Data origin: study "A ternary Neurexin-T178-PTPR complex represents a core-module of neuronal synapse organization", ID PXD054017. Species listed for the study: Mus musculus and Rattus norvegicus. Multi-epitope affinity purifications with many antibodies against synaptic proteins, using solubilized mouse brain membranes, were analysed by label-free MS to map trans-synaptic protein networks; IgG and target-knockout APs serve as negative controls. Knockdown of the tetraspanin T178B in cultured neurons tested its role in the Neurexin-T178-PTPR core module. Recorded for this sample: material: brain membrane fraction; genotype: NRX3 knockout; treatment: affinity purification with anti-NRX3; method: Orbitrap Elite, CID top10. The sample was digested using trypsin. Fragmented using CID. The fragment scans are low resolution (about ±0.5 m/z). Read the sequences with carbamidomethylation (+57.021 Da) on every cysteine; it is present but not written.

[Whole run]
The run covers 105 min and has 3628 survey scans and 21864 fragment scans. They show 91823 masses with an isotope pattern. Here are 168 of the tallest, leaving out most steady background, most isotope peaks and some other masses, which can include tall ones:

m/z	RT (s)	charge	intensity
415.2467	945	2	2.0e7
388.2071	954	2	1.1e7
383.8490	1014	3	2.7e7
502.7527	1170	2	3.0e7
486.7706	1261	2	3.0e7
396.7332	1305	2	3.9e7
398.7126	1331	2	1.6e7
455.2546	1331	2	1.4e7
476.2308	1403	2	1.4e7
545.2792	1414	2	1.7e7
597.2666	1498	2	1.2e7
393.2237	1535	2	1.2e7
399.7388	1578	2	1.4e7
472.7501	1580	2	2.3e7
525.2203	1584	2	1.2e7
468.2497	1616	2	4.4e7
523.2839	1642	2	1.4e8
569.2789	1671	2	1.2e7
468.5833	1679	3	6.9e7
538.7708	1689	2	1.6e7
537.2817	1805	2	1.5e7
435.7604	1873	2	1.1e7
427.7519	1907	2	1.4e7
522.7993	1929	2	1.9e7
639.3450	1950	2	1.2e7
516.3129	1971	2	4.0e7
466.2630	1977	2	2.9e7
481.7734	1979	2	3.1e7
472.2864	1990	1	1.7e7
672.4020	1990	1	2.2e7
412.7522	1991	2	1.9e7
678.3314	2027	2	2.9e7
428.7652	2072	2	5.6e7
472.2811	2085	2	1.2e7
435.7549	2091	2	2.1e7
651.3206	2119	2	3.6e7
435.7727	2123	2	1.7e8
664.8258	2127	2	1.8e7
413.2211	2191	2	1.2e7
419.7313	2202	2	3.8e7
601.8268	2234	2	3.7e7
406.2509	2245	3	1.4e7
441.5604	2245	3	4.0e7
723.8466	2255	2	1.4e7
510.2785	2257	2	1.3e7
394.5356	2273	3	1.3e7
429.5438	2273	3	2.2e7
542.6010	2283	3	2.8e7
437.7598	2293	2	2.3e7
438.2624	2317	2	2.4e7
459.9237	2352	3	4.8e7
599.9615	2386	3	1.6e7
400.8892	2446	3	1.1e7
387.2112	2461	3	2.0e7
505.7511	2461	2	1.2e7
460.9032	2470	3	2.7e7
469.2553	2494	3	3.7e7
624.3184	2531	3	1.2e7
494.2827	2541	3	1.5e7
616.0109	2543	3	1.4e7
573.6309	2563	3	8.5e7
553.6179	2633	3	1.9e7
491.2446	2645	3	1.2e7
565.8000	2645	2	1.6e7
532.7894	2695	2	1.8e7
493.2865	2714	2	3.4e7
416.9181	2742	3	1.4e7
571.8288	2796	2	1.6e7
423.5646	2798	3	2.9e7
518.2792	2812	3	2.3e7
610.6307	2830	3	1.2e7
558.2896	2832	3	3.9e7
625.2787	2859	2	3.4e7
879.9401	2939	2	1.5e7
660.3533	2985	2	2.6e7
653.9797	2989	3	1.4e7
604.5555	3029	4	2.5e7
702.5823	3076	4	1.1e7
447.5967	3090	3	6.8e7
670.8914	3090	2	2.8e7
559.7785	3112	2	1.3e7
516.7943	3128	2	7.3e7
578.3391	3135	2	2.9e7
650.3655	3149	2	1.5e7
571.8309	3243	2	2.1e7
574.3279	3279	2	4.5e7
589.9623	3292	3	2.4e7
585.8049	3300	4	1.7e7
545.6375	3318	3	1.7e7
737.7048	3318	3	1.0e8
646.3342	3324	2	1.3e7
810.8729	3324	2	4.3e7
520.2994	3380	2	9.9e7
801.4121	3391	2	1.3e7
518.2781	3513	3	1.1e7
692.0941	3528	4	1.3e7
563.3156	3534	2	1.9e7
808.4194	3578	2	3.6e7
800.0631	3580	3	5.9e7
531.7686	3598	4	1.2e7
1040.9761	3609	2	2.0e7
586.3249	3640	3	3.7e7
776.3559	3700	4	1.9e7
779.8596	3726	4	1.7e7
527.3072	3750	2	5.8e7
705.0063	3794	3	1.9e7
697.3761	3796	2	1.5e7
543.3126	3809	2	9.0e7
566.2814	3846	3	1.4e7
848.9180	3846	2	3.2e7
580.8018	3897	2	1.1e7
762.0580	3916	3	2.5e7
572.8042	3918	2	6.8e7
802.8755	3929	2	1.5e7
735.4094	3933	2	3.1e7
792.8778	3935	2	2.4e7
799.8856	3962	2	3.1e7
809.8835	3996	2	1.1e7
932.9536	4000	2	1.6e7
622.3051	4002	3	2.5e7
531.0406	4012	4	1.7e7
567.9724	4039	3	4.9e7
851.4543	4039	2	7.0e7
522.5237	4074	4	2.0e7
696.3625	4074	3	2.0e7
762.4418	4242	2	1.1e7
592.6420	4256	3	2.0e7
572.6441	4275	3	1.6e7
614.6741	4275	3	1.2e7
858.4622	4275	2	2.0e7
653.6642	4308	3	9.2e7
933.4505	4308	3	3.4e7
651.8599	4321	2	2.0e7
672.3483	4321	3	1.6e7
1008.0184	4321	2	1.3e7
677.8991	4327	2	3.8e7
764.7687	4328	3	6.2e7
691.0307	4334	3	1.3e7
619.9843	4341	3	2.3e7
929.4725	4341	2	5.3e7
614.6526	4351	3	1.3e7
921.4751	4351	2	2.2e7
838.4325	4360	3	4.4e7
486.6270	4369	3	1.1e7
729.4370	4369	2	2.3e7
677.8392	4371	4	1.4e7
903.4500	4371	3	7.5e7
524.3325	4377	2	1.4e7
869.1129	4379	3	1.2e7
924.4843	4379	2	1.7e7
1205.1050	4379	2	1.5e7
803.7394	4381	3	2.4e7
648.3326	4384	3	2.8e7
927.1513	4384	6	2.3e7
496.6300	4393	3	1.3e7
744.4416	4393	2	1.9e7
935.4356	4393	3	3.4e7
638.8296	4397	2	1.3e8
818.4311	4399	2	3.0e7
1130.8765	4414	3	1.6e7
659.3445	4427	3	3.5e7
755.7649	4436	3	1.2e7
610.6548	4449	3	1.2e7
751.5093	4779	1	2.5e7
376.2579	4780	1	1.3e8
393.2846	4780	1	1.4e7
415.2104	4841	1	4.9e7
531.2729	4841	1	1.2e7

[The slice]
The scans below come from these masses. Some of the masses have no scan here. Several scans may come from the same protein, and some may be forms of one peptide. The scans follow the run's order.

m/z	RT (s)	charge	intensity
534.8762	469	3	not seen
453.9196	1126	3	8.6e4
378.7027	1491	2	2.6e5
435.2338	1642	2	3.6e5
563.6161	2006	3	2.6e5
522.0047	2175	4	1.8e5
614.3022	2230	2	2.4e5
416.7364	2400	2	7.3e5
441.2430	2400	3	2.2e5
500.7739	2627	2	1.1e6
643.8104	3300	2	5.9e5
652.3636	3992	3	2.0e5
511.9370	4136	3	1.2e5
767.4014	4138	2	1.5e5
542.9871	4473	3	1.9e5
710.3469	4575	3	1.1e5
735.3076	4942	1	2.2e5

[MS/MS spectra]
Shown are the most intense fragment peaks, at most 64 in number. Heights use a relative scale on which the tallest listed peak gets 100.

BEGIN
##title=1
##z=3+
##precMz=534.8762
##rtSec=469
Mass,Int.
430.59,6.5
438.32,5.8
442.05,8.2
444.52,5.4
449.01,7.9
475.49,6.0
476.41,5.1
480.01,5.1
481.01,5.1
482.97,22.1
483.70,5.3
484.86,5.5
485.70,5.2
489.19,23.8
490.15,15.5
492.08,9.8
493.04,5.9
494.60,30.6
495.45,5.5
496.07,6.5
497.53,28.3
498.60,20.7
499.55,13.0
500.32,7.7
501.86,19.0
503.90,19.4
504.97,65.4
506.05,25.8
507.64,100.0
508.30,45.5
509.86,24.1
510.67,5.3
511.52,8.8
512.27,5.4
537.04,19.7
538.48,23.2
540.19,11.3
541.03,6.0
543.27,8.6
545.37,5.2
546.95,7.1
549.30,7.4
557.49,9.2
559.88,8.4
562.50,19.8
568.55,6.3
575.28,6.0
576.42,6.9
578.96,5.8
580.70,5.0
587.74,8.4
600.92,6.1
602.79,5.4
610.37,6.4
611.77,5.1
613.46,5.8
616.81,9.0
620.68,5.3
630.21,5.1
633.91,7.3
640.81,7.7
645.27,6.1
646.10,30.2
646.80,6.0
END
Identified fragments: none made
Peptide call: no confident match

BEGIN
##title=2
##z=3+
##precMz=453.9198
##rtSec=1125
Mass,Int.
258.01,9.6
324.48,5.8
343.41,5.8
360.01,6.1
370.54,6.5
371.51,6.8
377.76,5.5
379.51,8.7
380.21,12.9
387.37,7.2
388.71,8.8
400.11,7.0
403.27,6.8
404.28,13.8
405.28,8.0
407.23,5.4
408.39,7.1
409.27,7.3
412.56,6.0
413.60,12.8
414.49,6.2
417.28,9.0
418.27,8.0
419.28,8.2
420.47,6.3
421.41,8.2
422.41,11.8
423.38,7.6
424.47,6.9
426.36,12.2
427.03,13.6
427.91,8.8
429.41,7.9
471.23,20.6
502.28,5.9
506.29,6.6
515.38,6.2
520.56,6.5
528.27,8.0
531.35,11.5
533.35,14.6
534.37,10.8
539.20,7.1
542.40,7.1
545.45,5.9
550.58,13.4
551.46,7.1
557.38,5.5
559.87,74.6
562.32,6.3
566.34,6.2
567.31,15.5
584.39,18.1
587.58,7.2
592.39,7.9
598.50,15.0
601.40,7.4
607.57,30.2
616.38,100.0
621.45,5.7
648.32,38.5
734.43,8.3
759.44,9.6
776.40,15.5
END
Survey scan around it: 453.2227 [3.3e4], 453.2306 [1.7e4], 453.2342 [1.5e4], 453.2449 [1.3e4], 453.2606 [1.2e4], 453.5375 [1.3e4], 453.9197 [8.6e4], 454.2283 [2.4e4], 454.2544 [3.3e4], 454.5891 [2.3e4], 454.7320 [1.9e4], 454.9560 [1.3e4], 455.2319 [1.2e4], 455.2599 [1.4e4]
Identified fragments: 404.28 [y3 +KEK], 533.35 [y4 +E], 648.32 [y5 +D], 776.40 [y6 +Q], 388.71 [y6++], 531.35 [y9++ +TAL], 559.87 [y10++ +G], 616.38 [y11++ +L], 471.23 [b5], 584.39 [b6 +L], 607.57 [b11++], 566.34 [b6-H2O], 598.50 [b11-H2O++]
Peptide call: KLGTALQDEKEK
Est. probability: 99%

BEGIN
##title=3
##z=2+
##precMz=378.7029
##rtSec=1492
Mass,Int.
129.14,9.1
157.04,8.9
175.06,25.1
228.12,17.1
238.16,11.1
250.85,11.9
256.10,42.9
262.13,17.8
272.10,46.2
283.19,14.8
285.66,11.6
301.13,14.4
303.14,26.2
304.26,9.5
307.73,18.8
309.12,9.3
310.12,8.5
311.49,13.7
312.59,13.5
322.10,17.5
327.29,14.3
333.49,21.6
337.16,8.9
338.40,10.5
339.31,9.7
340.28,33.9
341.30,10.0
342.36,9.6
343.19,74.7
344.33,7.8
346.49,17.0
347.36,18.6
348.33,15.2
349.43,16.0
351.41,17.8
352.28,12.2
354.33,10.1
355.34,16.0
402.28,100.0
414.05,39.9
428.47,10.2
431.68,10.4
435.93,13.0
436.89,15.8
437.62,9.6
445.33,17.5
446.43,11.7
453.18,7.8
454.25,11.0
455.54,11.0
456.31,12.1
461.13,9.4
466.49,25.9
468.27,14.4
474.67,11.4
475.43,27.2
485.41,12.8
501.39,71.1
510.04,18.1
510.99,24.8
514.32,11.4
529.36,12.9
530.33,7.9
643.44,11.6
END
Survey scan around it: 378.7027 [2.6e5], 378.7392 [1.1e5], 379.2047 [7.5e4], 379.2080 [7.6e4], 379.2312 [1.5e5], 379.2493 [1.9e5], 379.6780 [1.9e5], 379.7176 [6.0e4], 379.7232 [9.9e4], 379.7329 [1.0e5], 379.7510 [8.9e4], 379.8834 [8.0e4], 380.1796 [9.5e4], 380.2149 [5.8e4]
Identified fragments: 175.06 [y1 +R], 272.10 [y2 +P], 343.19 [y3 +A], 327.29 [b3 +TPQ], 414.05 [b4 +S], 157.04 [y1-H2O], 309.12 [b3-H2O]
Peptide call: TPQSAPR
Est. probability: 55%

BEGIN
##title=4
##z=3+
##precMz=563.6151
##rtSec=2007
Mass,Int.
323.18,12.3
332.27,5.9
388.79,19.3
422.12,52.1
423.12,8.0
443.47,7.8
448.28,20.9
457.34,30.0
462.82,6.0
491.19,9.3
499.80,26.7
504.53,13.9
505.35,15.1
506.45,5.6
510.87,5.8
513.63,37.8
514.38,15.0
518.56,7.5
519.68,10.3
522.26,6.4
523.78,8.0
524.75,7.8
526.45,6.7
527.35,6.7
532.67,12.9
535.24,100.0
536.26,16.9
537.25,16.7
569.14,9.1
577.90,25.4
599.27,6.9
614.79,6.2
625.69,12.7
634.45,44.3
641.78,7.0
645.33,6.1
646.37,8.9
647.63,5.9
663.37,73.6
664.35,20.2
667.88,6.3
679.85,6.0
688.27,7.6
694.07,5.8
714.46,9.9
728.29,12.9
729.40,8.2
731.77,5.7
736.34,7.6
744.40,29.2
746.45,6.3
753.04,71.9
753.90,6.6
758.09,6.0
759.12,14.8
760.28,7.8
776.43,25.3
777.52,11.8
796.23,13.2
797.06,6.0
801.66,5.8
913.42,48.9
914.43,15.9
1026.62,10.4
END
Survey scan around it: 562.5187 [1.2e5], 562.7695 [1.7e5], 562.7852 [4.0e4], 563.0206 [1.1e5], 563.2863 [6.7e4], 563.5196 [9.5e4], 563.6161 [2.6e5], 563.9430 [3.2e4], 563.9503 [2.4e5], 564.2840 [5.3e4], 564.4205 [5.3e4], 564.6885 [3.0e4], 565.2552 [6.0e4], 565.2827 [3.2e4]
Identified fragments: 422.12 [y3 +CSR], 535.24 [y4 +L], 663.37 [y5 +Q], 332.27 [y5++], 776.43 [y6 +L], 388.79 [y6++], 688.27 [y11++], 753.04 [y12++ +E], 599.27 [b5], 728.29 [b6 +E], 913.42 [b8 +GQ], 457.34 [b8++], 1026.62 [b9 +L], 513.63 [b9++], 577.90 [b10++ +Q], 634.45 [b11++ +L], 714.46 [b12++ +C], 758.09 [b13++ +S], 645.33 [y5-H2O], 646.37 [y5-NH3], 448.28 [b8-H2O++], 423.12 [y3 isotope], 536.26 [y4 isotope], 664.35 [y5 isotope], 777.52 [y6 isotope], 914.43 [b8 isotope]
Peptide call: AIEREEGQLQLCSR
Est. probability: 99%

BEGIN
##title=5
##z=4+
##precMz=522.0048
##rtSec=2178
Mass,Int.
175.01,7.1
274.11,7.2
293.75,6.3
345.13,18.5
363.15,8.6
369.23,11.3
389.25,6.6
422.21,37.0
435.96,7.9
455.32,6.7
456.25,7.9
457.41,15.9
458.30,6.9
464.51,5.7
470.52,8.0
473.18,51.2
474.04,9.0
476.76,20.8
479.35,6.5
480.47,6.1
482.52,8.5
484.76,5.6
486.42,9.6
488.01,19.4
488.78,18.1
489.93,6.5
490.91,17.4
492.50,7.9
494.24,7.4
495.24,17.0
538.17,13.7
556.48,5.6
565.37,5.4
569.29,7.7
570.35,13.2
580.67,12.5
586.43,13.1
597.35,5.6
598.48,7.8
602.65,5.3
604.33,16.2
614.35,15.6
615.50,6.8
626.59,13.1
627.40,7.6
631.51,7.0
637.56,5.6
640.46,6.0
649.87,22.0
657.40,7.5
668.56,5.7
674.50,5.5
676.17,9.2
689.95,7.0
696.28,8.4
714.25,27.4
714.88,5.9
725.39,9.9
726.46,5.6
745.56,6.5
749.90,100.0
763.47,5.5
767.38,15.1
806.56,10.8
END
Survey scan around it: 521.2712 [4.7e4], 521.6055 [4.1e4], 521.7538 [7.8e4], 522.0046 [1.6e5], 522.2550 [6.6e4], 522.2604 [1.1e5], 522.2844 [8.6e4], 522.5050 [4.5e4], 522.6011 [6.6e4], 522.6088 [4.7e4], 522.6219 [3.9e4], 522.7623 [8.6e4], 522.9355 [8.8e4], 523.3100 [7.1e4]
Identified fragments: 175.01 [y1 +R], 274.11 [y2 +V], 345.13 [y3 +A], 473.18 [y4 +Q], 586.43 [y5 +I], 657.40 [y6 +A], 614.35 [b10++], 714.25 [b12++ +AE], 476.76 [b12+++], 749.90 [b13++ +A], 806.56 [b14++ +I], 538.17 [b14+++], 580.67 [b15+++ +Q], 604.33 [b16+++ +A], 649.87 [b11++ or y17+++], 474.04 [y4 isotope]
Peptide call: HMEKHNYESAAEAIQAVR isolated at M+1
Est. probability: 99%

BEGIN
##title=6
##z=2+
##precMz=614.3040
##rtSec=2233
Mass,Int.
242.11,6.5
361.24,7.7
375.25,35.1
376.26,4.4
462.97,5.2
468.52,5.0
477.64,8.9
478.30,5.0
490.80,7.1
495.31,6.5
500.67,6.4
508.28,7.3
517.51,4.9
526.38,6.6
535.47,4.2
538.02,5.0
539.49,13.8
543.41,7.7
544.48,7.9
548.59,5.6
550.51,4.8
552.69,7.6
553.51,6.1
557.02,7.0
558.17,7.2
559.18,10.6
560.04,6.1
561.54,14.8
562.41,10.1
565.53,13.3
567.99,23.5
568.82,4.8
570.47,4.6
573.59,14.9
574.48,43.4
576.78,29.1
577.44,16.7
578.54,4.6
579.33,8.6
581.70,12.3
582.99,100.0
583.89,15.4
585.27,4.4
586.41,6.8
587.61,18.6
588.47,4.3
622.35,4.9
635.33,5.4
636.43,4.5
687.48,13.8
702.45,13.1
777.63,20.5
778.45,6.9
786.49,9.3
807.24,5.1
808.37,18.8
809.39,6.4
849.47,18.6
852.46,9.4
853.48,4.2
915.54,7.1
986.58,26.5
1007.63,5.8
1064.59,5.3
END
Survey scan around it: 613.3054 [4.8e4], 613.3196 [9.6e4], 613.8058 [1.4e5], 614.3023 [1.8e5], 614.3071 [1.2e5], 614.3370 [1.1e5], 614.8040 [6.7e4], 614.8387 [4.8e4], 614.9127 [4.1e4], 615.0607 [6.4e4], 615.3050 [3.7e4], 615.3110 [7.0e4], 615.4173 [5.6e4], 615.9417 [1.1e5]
Identified fragments: 574.48 [y5], 702.45 [y6 +Q], 1007.63 [y9 +GTF], 526.38 [b5], 508.28 [b5-H2O], 849.47 [y7 or b8-H2O]
Peptide call: YGGTFQNVS(fo)VK
Est. probability: 35%

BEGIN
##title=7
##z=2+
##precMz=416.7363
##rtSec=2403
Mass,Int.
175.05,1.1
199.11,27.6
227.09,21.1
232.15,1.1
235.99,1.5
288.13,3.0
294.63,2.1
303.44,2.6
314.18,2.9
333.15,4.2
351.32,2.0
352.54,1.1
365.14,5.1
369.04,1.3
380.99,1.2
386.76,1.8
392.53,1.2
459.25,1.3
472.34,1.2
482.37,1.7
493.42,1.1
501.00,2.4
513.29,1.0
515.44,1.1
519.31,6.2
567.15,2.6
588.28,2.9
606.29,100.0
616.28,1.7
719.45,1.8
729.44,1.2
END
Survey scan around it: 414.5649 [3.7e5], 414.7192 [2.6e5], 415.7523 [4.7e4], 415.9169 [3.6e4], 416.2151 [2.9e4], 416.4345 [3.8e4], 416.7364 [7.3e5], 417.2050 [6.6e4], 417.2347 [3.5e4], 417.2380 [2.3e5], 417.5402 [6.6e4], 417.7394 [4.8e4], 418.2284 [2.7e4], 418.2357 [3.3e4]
Identified fragments: 232.15 [y2 +GR], 333.15 [y3 +T], 519.31 [y4 +W], 606.29 [y5 +S], 227.09 [b2 +LI], 314.18 [b3 +S], 588.28 [y5-H2O], 294.63 [y5-H2O++], 351.32 [y6-H2O++], 199.11 [a2]
Peptide call: LISWTGR
Est. probability: 99%

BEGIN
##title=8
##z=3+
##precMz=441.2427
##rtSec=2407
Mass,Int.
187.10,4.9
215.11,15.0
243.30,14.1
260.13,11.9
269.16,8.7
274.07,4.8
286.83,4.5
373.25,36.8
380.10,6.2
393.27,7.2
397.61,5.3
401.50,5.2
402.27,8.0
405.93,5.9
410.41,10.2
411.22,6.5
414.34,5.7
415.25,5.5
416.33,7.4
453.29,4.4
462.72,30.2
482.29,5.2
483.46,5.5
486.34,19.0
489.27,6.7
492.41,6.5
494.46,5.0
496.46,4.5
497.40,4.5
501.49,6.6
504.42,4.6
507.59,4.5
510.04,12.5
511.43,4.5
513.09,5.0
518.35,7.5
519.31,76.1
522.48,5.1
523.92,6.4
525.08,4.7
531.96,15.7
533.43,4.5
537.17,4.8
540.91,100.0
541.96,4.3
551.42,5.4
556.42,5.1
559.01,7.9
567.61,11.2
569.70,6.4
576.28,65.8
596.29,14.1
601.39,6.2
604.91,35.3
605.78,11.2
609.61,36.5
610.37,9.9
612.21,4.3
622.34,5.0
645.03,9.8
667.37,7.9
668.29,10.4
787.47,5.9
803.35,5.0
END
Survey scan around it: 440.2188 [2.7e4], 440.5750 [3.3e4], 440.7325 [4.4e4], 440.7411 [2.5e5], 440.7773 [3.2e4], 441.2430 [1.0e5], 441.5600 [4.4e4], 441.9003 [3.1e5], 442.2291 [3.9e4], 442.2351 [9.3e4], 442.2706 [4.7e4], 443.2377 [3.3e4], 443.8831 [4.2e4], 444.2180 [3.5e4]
Identified fragments: none made
Peptide call: none found

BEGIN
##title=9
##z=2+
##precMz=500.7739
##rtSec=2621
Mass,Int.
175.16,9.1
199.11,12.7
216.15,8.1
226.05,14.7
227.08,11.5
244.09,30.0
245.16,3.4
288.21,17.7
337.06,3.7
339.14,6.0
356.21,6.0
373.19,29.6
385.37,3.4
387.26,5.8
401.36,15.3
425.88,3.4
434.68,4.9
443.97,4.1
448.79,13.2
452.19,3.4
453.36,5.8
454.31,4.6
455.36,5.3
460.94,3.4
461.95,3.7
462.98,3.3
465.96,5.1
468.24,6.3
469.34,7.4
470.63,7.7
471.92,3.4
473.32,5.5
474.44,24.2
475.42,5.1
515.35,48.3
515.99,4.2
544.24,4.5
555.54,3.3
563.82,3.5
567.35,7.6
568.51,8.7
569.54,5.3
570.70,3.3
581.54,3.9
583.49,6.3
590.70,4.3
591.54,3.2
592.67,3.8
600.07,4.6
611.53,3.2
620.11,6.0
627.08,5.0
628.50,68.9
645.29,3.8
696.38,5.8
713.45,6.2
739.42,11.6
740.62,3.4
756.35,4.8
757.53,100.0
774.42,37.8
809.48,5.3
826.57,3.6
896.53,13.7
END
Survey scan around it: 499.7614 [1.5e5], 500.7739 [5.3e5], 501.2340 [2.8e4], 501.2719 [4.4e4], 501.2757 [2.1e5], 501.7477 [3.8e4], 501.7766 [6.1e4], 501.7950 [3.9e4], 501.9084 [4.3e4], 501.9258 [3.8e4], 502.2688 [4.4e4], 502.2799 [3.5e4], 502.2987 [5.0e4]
Identified fragments: 175.16 [y1 +R], 288.21 [y2 +L], 401.36 [y3 +L], 515.35 [y4 +N], 628.50 [y5 +L], 757.53 [y6 +E], 244.09 [b2 +NE], 373.19 [b3 +E], 713.45 [b6 +LNL], 826.57 [b7 +L], 611.53 [y5-NH3], 739.42 [y6-H2O], 226.05 [b2-H2O], 356.21 [b3-NH3], 468.24 [b4-H2O], 696.38 [b6-NH3], 809.48 [b7-NH3], 216.15 [a2], 740.62 [y6-H2O isotope]
Peptide call: NEELNLLR
Est. probability: 99%

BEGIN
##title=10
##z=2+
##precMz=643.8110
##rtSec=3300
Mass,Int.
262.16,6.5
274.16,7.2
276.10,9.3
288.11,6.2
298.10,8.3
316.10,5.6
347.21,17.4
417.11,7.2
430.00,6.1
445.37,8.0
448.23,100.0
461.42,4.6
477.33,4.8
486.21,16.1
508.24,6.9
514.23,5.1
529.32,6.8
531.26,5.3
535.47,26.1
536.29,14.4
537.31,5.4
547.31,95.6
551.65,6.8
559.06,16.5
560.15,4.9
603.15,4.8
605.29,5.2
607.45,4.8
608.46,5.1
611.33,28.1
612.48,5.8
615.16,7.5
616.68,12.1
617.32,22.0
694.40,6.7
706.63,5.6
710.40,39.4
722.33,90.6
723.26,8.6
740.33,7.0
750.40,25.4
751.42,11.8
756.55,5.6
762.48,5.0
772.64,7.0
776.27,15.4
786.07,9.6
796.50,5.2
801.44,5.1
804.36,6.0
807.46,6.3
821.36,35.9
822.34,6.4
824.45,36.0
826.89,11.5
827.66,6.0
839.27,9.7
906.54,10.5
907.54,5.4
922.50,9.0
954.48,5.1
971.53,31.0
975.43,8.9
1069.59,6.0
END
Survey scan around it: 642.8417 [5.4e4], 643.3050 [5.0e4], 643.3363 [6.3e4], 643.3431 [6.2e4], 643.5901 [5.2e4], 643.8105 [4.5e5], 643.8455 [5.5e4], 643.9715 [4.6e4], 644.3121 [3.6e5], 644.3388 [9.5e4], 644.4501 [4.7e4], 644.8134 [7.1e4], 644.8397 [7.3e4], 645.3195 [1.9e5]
Identified fragments: 276.10 [y2 +TR], 347.21 [y3 +A], 448.23 [y4 +T], 547.31 [y5 +V], 274.16 [y5++], 710.40 [y6 +Y], 824.45 [y7 +N], 971.53 [y8 +F], 486.21 [y8++], 316.10 [b2 +EW], 740.33 [b5 +FNY], 839.27 [b6 +V], 529.32 [y5-H2O], 807.46 [y7-NH3], 954.48 [y8-NH3], 298.10 [b2-H2O], 722.33 [b5-H2O], 821.36 [b6-H2O], 922.50 [b7-H2O], 288.11 [a2]
Peptide call: EWFNYVTATR
Est. probability: 99%

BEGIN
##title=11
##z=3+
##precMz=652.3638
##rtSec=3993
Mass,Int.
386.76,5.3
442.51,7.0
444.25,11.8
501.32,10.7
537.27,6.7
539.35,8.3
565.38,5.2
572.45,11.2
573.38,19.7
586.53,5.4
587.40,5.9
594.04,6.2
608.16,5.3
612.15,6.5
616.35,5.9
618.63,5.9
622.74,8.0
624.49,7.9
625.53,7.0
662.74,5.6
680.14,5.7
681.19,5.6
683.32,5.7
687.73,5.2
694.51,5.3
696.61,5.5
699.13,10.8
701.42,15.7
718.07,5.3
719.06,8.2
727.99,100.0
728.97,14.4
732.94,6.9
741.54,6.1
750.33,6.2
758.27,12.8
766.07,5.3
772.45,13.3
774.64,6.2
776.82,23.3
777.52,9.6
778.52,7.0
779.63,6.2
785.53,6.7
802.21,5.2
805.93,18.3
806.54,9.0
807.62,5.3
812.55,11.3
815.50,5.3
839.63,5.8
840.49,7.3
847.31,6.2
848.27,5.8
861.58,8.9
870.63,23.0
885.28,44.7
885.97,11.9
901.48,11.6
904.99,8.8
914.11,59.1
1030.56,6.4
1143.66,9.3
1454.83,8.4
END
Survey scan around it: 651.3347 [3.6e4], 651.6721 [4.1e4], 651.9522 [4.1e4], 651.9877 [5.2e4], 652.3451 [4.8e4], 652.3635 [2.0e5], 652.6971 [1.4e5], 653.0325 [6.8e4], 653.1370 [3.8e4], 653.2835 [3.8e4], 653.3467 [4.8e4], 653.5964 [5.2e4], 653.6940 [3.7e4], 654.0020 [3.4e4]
Identified fragments: 444.25 [y4], 573.38 [y5 +E], 701.42 [y6 +K], 772.45 [y7 +A], 386.76 [y7++], 901.48 [y8 +E], 1030.56 [y9 +E], 1143.66 [y10 +L], 572.45 [y10++], 1454.83 [y13 +PTI], 727.99 [y13++], 777.52 [y14++ +V], 805.93 [y15++ +G], 870.63 [y16++ +E], 914.11 [y17++ +S], 501.32 [b5], 812.55 [b8 +PTI], 719.06 [y13-H2O++], 861.58 [y16-H2O++], 904.99 [y17-H2O++]
Peptide call: KSEGVPTILEEAKELVGR
Est. probability: 99%

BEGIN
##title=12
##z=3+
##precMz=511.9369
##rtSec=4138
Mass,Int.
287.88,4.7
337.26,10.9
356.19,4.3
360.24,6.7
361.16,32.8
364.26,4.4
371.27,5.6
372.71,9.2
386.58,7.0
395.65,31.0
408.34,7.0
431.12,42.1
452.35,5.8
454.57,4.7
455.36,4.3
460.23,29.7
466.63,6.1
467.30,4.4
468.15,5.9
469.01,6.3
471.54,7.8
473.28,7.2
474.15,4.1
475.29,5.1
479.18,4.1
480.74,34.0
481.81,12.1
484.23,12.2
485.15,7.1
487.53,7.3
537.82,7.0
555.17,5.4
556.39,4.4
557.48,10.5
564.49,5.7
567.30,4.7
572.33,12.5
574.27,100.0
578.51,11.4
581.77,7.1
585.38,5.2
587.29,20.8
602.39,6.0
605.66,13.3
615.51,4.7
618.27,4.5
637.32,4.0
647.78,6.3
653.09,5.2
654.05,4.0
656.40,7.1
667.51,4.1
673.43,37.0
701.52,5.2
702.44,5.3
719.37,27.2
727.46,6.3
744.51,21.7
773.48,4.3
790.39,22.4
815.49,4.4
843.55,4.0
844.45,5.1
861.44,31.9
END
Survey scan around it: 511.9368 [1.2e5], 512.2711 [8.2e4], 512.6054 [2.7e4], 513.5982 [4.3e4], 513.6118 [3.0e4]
Identified fragments: 361.16 [y2 +WR], 460.23 [y3 +V], 574.27 [y4 +N], 673.43 [y5 +V], 337.26 [y5++], 744.51 [y6 +A], 372.71 [y6++], 815.49 [y7 +A], 408.34 [y7++], 572.33 [b5], 719.37 [b6 +F], 790.39 [b7 +A], 395.65 [b7++], 861.44 [b8 +A], 431.12 [b8++], 480.74 [b9++ +V], 587.29 [b11++ +NV], 656.40 [y5-NH3], 484.23 [b4-NH3], 578.51 [b11-H2O++]
Peptide call: QMQLAFAAVNVWR
Est. probability: 99%

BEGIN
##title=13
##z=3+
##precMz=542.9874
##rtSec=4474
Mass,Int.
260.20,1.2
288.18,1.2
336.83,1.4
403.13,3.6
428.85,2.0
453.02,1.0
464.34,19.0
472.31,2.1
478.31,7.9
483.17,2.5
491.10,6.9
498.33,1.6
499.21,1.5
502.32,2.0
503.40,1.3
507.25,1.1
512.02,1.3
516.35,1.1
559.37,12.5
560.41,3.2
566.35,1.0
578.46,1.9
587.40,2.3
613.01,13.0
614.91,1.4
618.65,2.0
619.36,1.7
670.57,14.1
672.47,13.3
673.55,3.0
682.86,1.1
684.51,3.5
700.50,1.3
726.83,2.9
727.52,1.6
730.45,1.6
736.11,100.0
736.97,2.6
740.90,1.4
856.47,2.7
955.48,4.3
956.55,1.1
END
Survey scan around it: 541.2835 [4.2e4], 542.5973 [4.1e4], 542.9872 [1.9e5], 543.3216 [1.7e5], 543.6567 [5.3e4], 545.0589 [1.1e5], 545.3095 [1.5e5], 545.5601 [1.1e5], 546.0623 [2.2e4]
Identified fragments: 472.31 [y4], 559.37 [y5 +S], 672.47 [y6 +L], 613.01 [y11++], 670.57 [y12++ +D], 736.11 [y13++ +M], 491.10 [y13+++], 403.13 [b4], 856.47 [b8], 428.85 [b8++], 955.48 [b9 +V], 478.31 [b9++], 684.51 [b13++], 726.83 [y13-H2O++], 560.41 [y5 isotope], 673.55 [y6 isotope], 956.55 [b9 isotope]
Peptide call: GVMDPLDKVLSVLIK
Est. probability: 99%

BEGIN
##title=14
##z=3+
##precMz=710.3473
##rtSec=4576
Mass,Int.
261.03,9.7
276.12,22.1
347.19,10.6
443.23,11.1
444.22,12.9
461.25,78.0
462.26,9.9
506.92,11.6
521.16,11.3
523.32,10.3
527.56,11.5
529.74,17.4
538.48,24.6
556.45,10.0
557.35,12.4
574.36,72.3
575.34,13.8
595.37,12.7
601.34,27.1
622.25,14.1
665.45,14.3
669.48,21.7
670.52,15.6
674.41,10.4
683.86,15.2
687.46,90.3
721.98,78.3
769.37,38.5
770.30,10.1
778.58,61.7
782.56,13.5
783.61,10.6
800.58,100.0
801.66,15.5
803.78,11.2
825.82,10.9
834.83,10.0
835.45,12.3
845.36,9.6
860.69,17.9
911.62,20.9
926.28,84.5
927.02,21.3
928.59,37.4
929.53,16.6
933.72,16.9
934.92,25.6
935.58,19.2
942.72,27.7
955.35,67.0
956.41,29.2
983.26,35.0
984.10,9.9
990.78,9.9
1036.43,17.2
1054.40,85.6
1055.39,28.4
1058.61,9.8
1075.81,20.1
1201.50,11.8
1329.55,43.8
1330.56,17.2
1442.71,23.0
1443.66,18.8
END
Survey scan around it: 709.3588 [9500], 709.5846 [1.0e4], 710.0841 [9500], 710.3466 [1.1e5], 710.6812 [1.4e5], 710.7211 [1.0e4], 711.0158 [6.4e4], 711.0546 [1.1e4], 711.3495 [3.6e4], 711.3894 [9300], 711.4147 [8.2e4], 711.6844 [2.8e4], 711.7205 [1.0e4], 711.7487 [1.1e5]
Identified fragments: 347.19 [y3 +TVK], 461.25 [y4 +N], 574.36 [y5 +L], 687.46 [y6 +I], 800.58 [y7 +I], 928.59 [y8 +Q], 1075.81 [y9 +F], 538.48 [y9++], 934.92 [y16++], 261.03 [b2 +ME], 622.25 [b5 +MDD], 955.35 [b8 +FGE], 1054.40 [b9 +V], 1201.50 [b10 +F], 601.34 [b10++], 1329.55 [b11 +Q], 665.45 [b11++], 1442.71 [b12 +I], 721.98 [b12++], 778.58 [b13++ +I], 834.83 [b14++ +L], 942.72 [b16++ +NT], 444.22 [y4-NH3], 557.35 [y5-NH3], 669.48 [y6-H2O], 782.56 [y7-H2O], 911.62 [y8-NH3], 1058.61 [y9-NH3], 1036.43 [b9-H2O], 983.26 [b17-H2O++], 769.37 [b6 or b13-H2O++], 462.26 [y4 isotope], 575.34 [y5 isotope], 801.66 [y7 isotope], 929.53 [y8 isotope], 956.41 [b8 isotope], 1055.39 [b9 isotope], 1330.56 [b11 isotope], 1443.66 [b12 isotope]
Peptide call: MEMDDFGEVFQIILNTVK
Est. probability: 99%

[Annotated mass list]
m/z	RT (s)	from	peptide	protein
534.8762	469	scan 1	no label	-
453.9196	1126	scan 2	KLGTALQDEKEK	Bltp1
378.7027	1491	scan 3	TPQSAPR (uncertain)	-
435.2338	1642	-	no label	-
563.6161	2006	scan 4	AIEREEGQLQLCSR	Grin1
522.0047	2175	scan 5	HMEKHNYESAAEAIQAVR isolated at M+1	Grin1
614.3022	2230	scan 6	YGGTFQNVS(fo)VK (only a guess)	Ap2a2, if the peptide is right
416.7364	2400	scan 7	LISWTGR	Bltp1
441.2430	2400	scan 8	no label	-
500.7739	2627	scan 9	NEELNLLR	Bltp1
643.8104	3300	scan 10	EWFNYVTATR	Bltp1
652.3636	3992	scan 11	KSEGVPTILEEAKELVGR	Diaph1
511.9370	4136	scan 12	QMQLAFAAVNVWR	Grin1
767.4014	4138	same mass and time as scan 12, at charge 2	QMQLAFAAVNVWR	Grin1
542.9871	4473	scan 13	GVMDPLDKVLSVLIK	Bltp1
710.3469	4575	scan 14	MEMDDFGEVFQIILNTVK	Diaph1
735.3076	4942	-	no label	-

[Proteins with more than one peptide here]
- Scans 2, 7, 9, 10 and 13: 5 peptides of Bridge-like lipid transfer protein family member 1 (Bltp1, A2AAE1, Mus musculus). These scans cover residues 4757-4774, 4935-4941 and 4971-4997 of its 5005 residues.
- Scans 4, 5 and 12: 3 peptides of Glutamate receptor ionotropic, NMDA 1 (Grin1, P35438, Mus musculus). These scans cover residues 705-722, 847-859 and 921-934 of its 938 residues.
- Scans 11 and 14: 2 peptides of Protein diaphanous homolog 1 (Diaph1, O08808, Mus musculus). These scans cover residues 376-393 and 1236-1253 of its 1255 residues.